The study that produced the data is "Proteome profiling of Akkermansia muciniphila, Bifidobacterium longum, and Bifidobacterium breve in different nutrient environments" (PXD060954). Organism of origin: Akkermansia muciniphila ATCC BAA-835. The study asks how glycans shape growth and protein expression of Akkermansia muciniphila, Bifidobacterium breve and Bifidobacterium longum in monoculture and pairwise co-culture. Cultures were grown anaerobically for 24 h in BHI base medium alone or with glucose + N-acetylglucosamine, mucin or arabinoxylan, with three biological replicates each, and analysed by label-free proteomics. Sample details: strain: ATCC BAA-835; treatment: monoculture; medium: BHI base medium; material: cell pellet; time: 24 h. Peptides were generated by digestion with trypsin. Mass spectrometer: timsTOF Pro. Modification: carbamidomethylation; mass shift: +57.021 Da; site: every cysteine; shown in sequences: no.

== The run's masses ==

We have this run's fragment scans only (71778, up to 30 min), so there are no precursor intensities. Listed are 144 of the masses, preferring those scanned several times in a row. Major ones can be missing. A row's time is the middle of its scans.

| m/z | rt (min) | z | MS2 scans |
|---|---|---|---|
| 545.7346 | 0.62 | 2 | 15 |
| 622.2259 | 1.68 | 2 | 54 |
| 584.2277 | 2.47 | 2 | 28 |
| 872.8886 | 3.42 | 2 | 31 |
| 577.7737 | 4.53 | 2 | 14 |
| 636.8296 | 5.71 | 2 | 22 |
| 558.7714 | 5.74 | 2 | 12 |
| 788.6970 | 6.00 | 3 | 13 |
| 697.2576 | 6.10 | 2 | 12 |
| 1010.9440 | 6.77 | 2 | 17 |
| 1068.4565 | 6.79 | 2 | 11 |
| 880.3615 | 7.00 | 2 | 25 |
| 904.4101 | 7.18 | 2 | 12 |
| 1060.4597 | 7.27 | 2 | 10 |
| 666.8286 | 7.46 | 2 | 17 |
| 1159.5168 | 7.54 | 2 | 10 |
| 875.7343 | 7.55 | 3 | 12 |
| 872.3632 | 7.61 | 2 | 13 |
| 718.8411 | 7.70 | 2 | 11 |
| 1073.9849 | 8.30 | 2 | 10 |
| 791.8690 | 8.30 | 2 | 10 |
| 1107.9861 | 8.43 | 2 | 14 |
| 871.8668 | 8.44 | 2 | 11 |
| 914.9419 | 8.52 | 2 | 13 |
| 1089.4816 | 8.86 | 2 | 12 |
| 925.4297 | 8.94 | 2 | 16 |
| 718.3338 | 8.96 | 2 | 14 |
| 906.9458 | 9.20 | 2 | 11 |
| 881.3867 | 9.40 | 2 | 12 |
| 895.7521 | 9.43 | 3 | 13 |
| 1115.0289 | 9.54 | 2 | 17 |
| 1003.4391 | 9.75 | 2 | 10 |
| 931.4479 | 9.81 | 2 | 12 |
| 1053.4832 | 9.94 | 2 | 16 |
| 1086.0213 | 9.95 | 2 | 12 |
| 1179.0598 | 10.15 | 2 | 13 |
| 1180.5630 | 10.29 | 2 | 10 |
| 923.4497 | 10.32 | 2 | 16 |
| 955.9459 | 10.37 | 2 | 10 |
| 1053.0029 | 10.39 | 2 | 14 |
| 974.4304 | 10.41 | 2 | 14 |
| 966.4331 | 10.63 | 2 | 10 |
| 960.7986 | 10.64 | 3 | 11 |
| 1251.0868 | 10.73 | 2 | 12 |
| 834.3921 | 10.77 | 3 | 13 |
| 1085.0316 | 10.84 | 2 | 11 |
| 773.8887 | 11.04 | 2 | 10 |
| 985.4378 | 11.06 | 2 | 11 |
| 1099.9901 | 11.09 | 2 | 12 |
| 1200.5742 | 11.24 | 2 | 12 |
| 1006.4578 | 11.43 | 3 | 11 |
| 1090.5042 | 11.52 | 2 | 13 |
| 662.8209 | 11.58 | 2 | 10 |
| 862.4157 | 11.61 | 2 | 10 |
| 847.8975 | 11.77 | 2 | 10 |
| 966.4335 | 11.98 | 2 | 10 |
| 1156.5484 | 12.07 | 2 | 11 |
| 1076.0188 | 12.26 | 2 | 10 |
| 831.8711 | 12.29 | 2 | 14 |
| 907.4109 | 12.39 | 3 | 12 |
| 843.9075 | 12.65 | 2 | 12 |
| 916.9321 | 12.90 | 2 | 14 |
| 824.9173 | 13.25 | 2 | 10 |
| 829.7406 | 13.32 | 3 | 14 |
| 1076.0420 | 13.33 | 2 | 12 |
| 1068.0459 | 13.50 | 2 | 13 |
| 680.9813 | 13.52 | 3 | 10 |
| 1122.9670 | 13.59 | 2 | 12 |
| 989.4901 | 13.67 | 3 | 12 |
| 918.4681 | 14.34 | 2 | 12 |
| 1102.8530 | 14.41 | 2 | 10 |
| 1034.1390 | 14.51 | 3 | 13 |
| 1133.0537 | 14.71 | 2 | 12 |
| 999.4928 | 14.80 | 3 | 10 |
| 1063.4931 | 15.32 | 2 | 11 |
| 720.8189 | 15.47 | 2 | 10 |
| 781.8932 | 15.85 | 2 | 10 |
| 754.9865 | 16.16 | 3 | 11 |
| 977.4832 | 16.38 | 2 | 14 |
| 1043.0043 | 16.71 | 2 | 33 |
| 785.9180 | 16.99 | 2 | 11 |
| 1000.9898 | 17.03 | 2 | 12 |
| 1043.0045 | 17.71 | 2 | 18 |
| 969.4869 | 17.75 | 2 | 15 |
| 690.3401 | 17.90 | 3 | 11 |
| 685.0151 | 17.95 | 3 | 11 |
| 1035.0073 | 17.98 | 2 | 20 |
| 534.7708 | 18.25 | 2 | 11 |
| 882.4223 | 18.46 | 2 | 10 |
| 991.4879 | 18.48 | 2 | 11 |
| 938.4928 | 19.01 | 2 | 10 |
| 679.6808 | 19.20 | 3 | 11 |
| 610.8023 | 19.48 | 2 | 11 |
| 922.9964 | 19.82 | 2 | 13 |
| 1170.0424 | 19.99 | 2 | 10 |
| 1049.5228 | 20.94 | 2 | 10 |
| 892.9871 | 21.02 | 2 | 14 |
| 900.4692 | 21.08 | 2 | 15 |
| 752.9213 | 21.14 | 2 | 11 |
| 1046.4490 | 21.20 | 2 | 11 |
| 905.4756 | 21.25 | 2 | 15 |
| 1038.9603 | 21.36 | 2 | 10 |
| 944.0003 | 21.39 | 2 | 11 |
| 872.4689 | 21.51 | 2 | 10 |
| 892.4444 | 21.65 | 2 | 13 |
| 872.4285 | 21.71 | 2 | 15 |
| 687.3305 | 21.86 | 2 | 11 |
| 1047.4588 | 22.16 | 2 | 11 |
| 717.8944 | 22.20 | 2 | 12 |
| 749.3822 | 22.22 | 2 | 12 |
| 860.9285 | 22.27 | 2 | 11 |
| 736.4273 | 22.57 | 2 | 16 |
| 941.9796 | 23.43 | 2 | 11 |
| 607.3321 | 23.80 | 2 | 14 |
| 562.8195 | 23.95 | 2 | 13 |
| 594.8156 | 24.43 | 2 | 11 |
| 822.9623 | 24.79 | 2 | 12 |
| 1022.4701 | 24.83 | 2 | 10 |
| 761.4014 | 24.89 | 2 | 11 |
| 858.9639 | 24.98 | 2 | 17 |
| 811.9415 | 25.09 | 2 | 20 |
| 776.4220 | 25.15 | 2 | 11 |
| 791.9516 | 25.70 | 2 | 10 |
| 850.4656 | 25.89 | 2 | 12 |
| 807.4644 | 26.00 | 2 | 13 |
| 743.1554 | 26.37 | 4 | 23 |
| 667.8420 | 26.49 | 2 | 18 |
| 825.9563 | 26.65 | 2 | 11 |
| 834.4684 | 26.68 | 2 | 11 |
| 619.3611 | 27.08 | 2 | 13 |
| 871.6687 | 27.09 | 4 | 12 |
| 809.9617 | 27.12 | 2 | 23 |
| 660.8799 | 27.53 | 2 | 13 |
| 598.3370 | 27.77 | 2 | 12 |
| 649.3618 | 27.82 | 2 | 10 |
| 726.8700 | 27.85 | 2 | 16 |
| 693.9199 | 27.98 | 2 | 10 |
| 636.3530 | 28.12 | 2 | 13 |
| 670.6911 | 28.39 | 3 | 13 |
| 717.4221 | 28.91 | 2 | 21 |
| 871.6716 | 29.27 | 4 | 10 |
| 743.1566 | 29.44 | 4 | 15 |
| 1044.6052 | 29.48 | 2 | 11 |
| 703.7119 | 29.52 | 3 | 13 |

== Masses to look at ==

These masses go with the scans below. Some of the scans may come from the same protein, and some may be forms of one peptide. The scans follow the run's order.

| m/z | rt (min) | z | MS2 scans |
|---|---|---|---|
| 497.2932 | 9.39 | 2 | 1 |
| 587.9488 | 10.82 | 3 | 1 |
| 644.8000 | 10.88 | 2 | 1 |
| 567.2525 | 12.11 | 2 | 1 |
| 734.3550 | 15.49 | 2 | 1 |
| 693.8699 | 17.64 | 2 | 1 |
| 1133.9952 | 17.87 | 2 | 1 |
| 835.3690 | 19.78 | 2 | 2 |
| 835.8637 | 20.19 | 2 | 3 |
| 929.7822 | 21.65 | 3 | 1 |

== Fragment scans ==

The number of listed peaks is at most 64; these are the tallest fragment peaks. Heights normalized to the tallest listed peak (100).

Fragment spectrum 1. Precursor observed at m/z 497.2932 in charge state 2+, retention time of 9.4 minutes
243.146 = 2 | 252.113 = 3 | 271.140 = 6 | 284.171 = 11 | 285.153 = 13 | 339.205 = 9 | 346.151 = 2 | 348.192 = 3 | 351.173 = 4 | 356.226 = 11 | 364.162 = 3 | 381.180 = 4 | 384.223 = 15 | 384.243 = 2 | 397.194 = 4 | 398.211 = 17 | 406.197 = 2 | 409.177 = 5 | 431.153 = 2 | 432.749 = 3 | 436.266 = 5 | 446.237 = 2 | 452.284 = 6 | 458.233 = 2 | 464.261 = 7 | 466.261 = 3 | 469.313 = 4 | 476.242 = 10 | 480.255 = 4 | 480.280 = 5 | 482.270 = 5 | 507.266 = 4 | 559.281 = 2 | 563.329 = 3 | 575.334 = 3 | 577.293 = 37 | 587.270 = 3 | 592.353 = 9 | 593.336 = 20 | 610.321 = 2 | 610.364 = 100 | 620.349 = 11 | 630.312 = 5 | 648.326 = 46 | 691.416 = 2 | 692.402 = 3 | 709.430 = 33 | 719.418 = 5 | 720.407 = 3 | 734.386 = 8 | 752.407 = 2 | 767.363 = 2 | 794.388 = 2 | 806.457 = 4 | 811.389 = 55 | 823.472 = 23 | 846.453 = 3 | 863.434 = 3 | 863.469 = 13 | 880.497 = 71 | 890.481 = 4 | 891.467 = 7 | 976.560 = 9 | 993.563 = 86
Likeliest peptide: IGNVIVNHK
Estimated probability: 0.99
From: Lipoprotein (Amuc_0524, B2UNZ2)
What each peak is: 271.140: int. GNV, 284.171: y2, 285.153: b3, 351.173: int. VNH, 356.226: a4, 381.180: y3-NH3, 384.223: b4, 398.211: y3, 464.261: int. IVNH, 480.255: y4-NH3, 480.280: b5-NH3, 593.336: y5-NH3, 610.364: y5, 692.402: b7-H2O, 709.430: y6, 806.457: y7-NH3, 823.472: y7, 863.469: y8-NH3, 880.497: y8
Looks chimeric with: AIYATETAR, charge 2, m/z 498.26; its peaks: 348.192: b3, 476.242: y4, 577.293: y5, 648.326: y6, 811.389: y7

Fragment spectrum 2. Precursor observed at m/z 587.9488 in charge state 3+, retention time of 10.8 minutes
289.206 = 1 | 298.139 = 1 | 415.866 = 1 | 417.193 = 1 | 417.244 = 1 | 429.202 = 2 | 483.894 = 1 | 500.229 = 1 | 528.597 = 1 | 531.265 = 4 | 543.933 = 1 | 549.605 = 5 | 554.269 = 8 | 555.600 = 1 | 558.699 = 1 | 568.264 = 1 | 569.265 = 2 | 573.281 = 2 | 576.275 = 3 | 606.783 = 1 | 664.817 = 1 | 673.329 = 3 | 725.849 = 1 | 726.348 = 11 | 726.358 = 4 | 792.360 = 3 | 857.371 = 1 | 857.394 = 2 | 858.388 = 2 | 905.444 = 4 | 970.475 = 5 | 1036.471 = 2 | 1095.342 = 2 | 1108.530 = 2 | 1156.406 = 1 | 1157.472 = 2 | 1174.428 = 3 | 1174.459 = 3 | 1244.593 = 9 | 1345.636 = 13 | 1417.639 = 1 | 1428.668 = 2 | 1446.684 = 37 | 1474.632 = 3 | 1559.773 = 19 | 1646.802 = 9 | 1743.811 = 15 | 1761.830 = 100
Likeliest peptide: DSLTTHHLMHGDELR
Estimated probability: 0.99
From: Acyl-ACP thioesterase (Amuc_1725, B2UMI7)
What each peak is: 298.139: b3-H2O, 417.193: b4, 417.244: y3, 429.202: y7++, 500.229: b5-H2O, 549.605: y14+++, 554.269: y9++, 606.783: b11-H2O++, 664.817: y11-NH3++, 673.329: y11++, 726.358: y6, 792.360: b7, 857.394: y7, 905.444: b8, 970.475: y8, 1244.593: y10, 1345.636: y11, 1428.668: y12-H2O, 1446.684: y12, 1474.632: b13, 1559.773: y13, 1646.802: y14, 1761.830: prec

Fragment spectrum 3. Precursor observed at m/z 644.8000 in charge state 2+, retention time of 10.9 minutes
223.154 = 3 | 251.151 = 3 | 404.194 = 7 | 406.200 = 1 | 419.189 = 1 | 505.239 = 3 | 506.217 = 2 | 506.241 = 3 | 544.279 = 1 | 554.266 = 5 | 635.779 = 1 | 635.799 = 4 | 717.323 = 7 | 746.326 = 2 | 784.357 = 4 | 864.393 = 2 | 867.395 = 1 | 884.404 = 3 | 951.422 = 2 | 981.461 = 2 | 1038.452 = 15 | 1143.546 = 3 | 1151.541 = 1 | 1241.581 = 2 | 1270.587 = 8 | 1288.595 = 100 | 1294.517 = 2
Likeliest peptide: HISSFPDTPCK
Estimated probability: 0.99
From: Acyl-ACP thioesterase (Amuc_1725, B2UMI7)
What each peak is: 223.154: a2, 251.151: b2, 404.194: y3, 419.189: int. SSFP, 505.239: y4, 554.266: b5-H2O, 635.799: prec-H2O++, 717.323: y6, 784.357: b7, 864.393: y7, 867.395: b8-H2O, 951.422: y8, 1038.452: y9, 1151.541: y10, 1288.595: prec

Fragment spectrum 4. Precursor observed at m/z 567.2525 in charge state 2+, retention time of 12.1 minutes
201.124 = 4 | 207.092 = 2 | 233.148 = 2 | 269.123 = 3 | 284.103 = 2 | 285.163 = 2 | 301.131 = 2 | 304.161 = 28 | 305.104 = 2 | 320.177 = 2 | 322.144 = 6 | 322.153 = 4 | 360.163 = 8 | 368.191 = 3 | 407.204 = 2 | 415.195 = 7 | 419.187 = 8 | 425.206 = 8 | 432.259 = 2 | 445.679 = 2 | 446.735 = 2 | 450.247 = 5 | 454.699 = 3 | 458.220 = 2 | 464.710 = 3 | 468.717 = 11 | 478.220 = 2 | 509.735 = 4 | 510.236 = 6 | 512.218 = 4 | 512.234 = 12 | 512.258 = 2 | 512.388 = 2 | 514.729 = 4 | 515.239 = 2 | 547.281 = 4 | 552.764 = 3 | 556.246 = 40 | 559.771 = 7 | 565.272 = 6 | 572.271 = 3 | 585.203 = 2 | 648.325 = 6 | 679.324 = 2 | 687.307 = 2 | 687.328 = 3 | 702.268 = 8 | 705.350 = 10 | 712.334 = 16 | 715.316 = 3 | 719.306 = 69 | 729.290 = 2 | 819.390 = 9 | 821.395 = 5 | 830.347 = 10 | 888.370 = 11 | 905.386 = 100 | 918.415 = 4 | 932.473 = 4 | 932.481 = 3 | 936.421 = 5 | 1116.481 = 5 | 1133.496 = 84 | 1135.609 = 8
Likeliest peptide: DIWYHDER
Estimated probability: 0.99
From: ErfK/YbiS/YcfS/YnhG family protein (Amuc_0515, B2UNY3)
What each peak is: 201.124: a2, 304.161: y2, 360.163: y5++, 415.195: b3, 419.187: y3, 509.735: y7++, 556.246: y4, 715.316: b5, 719.306: y5, 830.347: b6, 888.370: y6-NH3, 905.386: y6, 1133.496: prec

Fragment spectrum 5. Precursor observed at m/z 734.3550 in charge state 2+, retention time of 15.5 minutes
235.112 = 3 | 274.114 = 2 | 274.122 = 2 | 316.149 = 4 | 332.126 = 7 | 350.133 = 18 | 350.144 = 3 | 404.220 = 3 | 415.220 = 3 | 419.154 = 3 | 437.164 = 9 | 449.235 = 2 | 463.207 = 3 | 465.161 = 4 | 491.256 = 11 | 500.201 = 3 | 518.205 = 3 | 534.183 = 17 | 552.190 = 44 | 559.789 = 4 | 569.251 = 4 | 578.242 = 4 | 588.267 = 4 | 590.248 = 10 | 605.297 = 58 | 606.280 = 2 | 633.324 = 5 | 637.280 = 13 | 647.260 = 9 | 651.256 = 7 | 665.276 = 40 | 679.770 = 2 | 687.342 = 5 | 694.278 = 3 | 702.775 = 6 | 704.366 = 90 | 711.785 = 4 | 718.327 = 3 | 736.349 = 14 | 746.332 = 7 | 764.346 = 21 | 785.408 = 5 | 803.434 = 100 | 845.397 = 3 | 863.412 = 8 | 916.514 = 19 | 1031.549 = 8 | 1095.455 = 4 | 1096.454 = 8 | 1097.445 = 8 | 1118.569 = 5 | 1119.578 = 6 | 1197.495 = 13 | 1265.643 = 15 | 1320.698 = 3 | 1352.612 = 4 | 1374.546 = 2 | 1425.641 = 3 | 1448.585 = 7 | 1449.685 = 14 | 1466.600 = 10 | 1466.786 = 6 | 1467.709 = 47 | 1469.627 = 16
Likeliest peptide: SDFSDIVVNSQTR
Estimated probability: 0.99
From: Lipoprotein (Amuc_0524, B2UNZ2)
What each peak is: 316.149: int. SDI, 332.126: b3-H2O, 350.133: b3, 404.220: y3, 415.220: int. SDIV, 419.154: b4-H2O, 437.164: b4, 465.161: int. DFSD, 491.256: y4, 534.183: b5-H2O, 552.190: b5, 559.789: y10++, 588.267: y5-NH3, 605.297: y5, 633.324: y11++, 637.280: a6, 647.260: b6-H2O, 665.276: b6, 687.342: y6-NH3, 704.366: y6, 736.349: a7, 746.332: b7-H2O, 764.346: b7, 803.434: y7, 845.397: b8-H2O, 863.412: b8, 916.514: y8, 1031.549: y9, 1118.569: y10, 1119.578: y10 isotope, 1265.643: y11, 1467.709: prec

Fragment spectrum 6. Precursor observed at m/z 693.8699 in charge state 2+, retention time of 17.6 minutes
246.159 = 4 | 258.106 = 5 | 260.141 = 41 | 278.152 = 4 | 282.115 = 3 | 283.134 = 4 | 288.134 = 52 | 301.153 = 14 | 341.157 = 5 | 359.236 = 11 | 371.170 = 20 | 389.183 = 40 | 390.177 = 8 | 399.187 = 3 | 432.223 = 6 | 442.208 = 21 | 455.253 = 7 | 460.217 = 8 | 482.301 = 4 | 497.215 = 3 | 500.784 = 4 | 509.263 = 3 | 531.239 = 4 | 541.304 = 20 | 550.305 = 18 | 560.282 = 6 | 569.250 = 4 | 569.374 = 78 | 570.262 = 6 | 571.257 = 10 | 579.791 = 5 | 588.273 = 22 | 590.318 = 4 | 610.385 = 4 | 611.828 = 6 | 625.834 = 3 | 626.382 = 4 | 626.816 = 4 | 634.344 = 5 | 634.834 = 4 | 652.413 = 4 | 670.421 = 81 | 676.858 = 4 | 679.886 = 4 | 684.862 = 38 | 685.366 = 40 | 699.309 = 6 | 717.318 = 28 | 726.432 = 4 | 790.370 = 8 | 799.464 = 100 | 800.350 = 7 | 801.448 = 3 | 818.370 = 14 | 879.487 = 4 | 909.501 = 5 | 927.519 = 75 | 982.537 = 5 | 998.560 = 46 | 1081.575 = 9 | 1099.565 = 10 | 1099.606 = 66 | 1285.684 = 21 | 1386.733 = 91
Likeliest peptide: TWTAQETPLLAR
Estimated probability: 0.99
From: Acyl-ACP thioesterase (Amuc_1725, B2UMI7)
What each peak is: 246.159: y2, 258.106: int. QE, 260.141: a2, 288.134: b2, 359.236: y3, 371.170: b3-H2O, 389.183: b3, 432.223: a4, 442.208: b4-H2O, 455.253: y8-H2O++, 460.217: b4, 541.304: y10-H2O++, 550.305: y10++, 560.282: a5, 569.374: y5, 570.262: b5-H2O, 571.257: b5-NH3, 588.273: b5, 634.344: y11-H2O++, 634.834: y11-NH3++, 652.413: y6-H2O, 670.421: y6, 684.862: prec-H2O++, 685.366: prec-H2O++ isotope, 699.309: b6-H2O, 717.318: b6, 790.370: a7, 799.464: y7, 800.350: b7-H2O, 818.370: b7, 909.501: y8-H2O, 927.519: y8, 998.560: y9, 1099.606: y10, 1285.684: y11, 1386.733: prec

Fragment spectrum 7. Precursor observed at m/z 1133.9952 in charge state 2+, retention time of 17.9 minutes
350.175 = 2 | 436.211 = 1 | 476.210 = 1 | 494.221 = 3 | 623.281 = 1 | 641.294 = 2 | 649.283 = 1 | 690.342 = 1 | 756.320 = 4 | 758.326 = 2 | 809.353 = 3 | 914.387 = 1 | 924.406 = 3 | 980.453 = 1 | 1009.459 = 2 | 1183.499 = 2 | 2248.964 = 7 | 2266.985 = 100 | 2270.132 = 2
Likeliest peptide: SYGSVFDASGLCVNSDATSSSR
Estimated probability: 0.90
From: ErfK/YbiS/YcfS/YnhG family protein (Amuc_0515, B2UNY3)
What each peak is: 436.211: y4, 476.210: b5-H2O, 494.221: b5, 623.281: b6-H2O, 641.294: b6, 756.320: b7, 809.353: b8-H2O, 914.387: b9, 924.406: y9, 980.453: y19++, 1183.499: y11, 2266.985: prec

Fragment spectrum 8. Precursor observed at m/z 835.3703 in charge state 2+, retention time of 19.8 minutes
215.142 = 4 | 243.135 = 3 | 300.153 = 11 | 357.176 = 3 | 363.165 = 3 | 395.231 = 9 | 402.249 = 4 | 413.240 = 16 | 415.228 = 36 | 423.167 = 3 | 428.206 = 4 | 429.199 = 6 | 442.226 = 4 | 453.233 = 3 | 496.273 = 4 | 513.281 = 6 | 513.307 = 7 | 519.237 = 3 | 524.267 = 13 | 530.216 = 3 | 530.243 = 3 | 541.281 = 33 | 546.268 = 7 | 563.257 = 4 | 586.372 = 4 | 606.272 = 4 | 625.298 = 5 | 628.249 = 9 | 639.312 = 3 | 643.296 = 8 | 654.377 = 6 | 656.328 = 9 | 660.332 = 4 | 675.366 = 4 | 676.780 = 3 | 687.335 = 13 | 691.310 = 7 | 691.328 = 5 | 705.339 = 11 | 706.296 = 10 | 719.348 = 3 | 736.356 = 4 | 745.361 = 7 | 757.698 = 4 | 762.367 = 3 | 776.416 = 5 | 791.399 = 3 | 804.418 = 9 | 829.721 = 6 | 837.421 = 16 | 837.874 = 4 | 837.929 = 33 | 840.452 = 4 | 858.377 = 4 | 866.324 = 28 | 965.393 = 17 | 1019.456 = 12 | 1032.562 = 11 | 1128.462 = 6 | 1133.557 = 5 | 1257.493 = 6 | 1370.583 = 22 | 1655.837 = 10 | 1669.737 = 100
Likeliest peptide: EGILEYVCCMPNGK
Estimated probability: 0.99
From: Lipoprotein (Amuc_0524, B2UNZ2)
What each peak is: 300.153: b3, 395.231: b4-H2O, 413.240: b4, 415.228: y4, 423.167: int. YVC, 524.267: b5-H2O, 546.268: y5, 676.780: y11-H2O++, 687.335: b6-H2O, 705.339: b6, 706.296: y6, 776.416: a7, 804.418: b7, 866.324: y7, 965.393: y8, 1128.462: y9, 1257.493: y10, 1370.583: y11, 1669.737: prec

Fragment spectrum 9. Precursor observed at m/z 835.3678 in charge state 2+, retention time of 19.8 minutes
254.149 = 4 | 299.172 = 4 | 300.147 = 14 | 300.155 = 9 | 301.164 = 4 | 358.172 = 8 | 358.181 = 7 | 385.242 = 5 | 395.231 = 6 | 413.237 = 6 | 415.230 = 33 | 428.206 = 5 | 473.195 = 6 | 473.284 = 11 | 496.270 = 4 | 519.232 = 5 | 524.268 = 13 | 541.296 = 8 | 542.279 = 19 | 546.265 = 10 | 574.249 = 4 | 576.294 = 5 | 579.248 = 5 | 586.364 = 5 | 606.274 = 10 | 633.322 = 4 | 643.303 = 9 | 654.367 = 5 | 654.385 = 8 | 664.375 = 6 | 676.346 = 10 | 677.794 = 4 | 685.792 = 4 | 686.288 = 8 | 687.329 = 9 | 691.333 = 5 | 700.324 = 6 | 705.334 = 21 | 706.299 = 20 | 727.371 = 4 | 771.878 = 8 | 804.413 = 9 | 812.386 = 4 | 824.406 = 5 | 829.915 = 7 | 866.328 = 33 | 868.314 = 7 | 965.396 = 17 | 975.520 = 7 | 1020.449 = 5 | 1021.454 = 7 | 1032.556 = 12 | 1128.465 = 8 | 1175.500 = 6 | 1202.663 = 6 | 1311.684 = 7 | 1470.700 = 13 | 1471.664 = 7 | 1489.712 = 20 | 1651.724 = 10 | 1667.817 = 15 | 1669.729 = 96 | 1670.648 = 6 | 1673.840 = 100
The same precursor as scan 8 and at about the same time. The peaks in common include that scan's b6, b7, y4, y5, y6, y7, y8 and y9.
Likeliest peptide: EGILEYVCCMPNGK
Estimated probability: 0.99
From: Lipoprotein (Amuc_0524, B2UNZ2)
What each peak is: 300.155: b3, 385.242: a4, 395.231: b4-H2O, 413.237: b4, 415.230: y4, 524.268: b5-H2O, 542.279: b5, 546.265: y5, 685.792: y11++, 687.329: b6-H2O, 705.334: b6, 706.299: y6, 804.413: b7, 866.328: y7, 965.396: y8, 1128.465: y9, 1669.729: prec

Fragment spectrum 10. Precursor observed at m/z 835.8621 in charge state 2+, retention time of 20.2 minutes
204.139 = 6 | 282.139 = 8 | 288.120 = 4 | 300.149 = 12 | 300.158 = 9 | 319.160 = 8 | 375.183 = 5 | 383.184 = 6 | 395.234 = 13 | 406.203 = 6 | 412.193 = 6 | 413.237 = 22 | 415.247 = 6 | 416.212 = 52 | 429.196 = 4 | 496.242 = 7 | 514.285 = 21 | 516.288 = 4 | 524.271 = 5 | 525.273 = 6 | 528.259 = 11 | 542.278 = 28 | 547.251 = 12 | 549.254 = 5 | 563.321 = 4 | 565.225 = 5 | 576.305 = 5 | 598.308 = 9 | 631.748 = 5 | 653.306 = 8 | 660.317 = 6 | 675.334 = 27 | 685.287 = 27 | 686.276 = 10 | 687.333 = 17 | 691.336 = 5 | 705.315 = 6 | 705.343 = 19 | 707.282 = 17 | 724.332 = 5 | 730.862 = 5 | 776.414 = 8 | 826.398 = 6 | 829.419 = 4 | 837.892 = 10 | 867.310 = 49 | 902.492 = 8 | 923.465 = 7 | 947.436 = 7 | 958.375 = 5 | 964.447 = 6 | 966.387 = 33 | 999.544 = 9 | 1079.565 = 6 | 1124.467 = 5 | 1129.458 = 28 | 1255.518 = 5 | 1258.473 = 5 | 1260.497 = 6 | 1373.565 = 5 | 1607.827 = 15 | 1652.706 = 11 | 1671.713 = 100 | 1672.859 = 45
Compared with scan 8, the neutral mass is about 0.98 Da heavier. Recurring here: scan 8's b3, b4 and b6. Shifted by that mass: scan 8's y4 to 416.212, y5 to 547.251, y6 to 707.282, y7 to 867.310, y8 to 966.387.
Likeliest peptide: EGILEYVCCMPN[Deamidated]GK
Estimated probability: 0.90
From: Lipoprotein (Amuc_0524, B2UNZ2)
What each peak is: 282.139: b3-H2O, 300.158: b3, 319.160: y3, 395.234: b4-H2O, 413.237: b4, 416.212: y4, 514.285: a5, 524.271: b5-H2O, 542.278: b5, 547.251: y5, 565.225: y9++, 687.333: b6-H2O, 705.343: b6, 707.282: y6, 867.310: y7, 964.447: b8, 966.387: y8, 1124.467: b9, 1129.458: y9, 1255.518: b10, 1258.473: y10

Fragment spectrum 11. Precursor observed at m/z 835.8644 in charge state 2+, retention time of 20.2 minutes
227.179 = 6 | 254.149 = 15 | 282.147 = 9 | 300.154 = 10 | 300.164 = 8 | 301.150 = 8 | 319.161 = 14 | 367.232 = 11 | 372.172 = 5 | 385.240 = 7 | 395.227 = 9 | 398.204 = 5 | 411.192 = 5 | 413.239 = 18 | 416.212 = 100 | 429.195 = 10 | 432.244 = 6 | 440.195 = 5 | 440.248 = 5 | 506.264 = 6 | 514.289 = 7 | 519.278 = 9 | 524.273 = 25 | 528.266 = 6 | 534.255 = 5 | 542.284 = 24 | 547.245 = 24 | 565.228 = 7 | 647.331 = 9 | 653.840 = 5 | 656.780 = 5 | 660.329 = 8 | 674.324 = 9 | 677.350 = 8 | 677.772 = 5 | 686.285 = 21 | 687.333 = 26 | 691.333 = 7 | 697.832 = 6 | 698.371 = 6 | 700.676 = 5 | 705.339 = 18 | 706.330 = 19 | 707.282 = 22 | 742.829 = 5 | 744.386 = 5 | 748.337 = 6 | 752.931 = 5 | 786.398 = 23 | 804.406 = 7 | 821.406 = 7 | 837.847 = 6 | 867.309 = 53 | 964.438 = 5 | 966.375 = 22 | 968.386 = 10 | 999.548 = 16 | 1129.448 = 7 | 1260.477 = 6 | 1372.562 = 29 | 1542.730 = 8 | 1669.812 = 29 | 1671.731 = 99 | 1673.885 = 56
Same precursor as scan 10 and at about the same time. Recurring here: scan 10's y3, y4, y5, y6, y7, y8, y9 and y9++.
Likeliest peptide: EGILEYVCCMPN[Deamidated]GK
Estimated probability: 0.80
From: Lipoprotein (Amuc_0524, B2UNZ2), if the peptide is right
What each peak is: 282.147: b3-H2O, 300.154: b3, 301.150: y3-H2O, 319.161: y3, 385.240: a4, 395.227: b4-H2O, 398.204: y4-H2O, 413.239: b4, 416.212: y4, 519.278: int. ILEY, 524.273: b5-H2O, 542.284: b5, 547.245: y5, 565.228: y9++, 677.350: a6, 677.772: y11-NH3++, 686.285: y11++, 687.333: b6-H2O, 705.339: b6, 707.282: y6, 742.829: y12++, 786.398: b7-H2O, 804.406: b7, 867.309: y7, 964.438: b8, 966.375: y8, 1129.448: y9

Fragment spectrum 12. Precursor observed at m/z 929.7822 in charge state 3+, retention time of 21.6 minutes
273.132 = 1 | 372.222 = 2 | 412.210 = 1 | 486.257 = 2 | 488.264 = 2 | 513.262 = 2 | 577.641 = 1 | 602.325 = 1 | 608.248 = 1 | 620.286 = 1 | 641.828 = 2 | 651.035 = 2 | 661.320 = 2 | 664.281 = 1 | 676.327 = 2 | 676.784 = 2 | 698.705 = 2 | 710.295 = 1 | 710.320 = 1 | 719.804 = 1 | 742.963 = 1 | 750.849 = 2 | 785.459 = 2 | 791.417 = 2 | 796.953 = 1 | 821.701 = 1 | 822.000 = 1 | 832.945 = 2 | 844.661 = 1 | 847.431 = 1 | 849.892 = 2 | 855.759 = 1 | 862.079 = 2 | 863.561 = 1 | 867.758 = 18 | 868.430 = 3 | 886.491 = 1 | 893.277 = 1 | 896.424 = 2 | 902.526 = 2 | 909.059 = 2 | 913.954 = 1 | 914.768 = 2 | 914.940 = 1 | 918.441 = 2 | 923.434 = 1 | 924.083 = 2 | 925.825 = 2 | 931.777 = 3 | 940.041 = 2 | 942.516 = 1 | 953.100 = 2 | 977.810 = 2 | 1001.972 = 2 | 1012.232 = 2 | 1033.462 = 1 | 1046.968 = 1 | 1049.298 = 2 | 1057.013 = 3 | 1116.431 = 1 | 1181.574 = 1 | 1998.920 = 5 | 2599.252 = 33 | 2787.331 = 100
Likeliest peptide: TSPINYIGDFHDGVNDTGWIVNPQK
Estimated probability: 0.90
From: Lipoprotein (Amuc_0524, B2UNZ2)
What each peak is: 372.222: y3, 513.262: b5, 676.327: b6, 1998.920: y18, 2599.252: y23, 2787.331: prec

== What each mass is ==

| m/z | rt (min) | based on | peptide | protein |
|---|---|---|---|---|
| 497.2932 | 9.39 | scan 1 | IGNVIVNHK | Lipoprotein (B2UNZ2) |
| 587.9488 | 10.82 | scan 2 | DSLTTHHLMHGDELR | Acyl-ACP thioesterase (B2UMI7) |
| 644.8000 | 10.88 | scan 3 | HISSFPDTPCK | Acyl-ACP thioesterase (B2UMI7) |
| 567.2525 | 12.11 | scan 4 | DIWYHDER | ErfK/YbiS/YcfS/YnhG family protein (B2UNY3) |
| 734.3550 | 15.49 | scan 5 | SDFSDIVVNSQTR | Lipoprotein (B2UNZ2) |
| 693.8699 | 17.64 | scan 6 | TWTAQETPLLAR | Acyl-ACP thioesterase (B2UMI7) |
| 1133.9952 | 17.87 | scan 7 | SYGSVFDASGLCVNSDATSSSR | ErfK/YbiS/YcfS/YnhG family protein (B2UNY3) |
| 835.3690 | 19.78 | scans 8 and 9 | EGILEYVCCMPNGK | Lipoprotein (B2UNZ2) |
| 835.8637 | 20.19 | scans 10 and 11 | EGILEYVCCMPN[Deamidated]GK | Lipoprotein (B2UNZ2) |
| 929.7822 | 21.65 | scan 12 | TSPINYIGDFHDGVNDTGWIVNPQK | Lipoprotein (B2UNZ2) |

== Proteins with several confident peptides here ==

- Scans 1, 5, 8, 9, 10 and 12: 4 peptides of Lipoprotein (Amuc_0524, B2UNZ2). These scans cover residues 62-70, 84-97, 168-180 and 216-240 of its 261 residues. Scan 11 may belong here too.
- Scans 2, 3 and 6: 3 peptides of Acyl-ACP thioesterase (Amuc_1725, B2UMI7). These scans cover residues 84-95, 131-141 and 222-236 of its 249 residues.
- Scans 4 and 7: 2 peptides of ErfK/YbiS/YcfS/YnhG family protein (Amuc_0515, B2UNY3). These scans cover residues 57-64 and 125-146 of its 209 residues.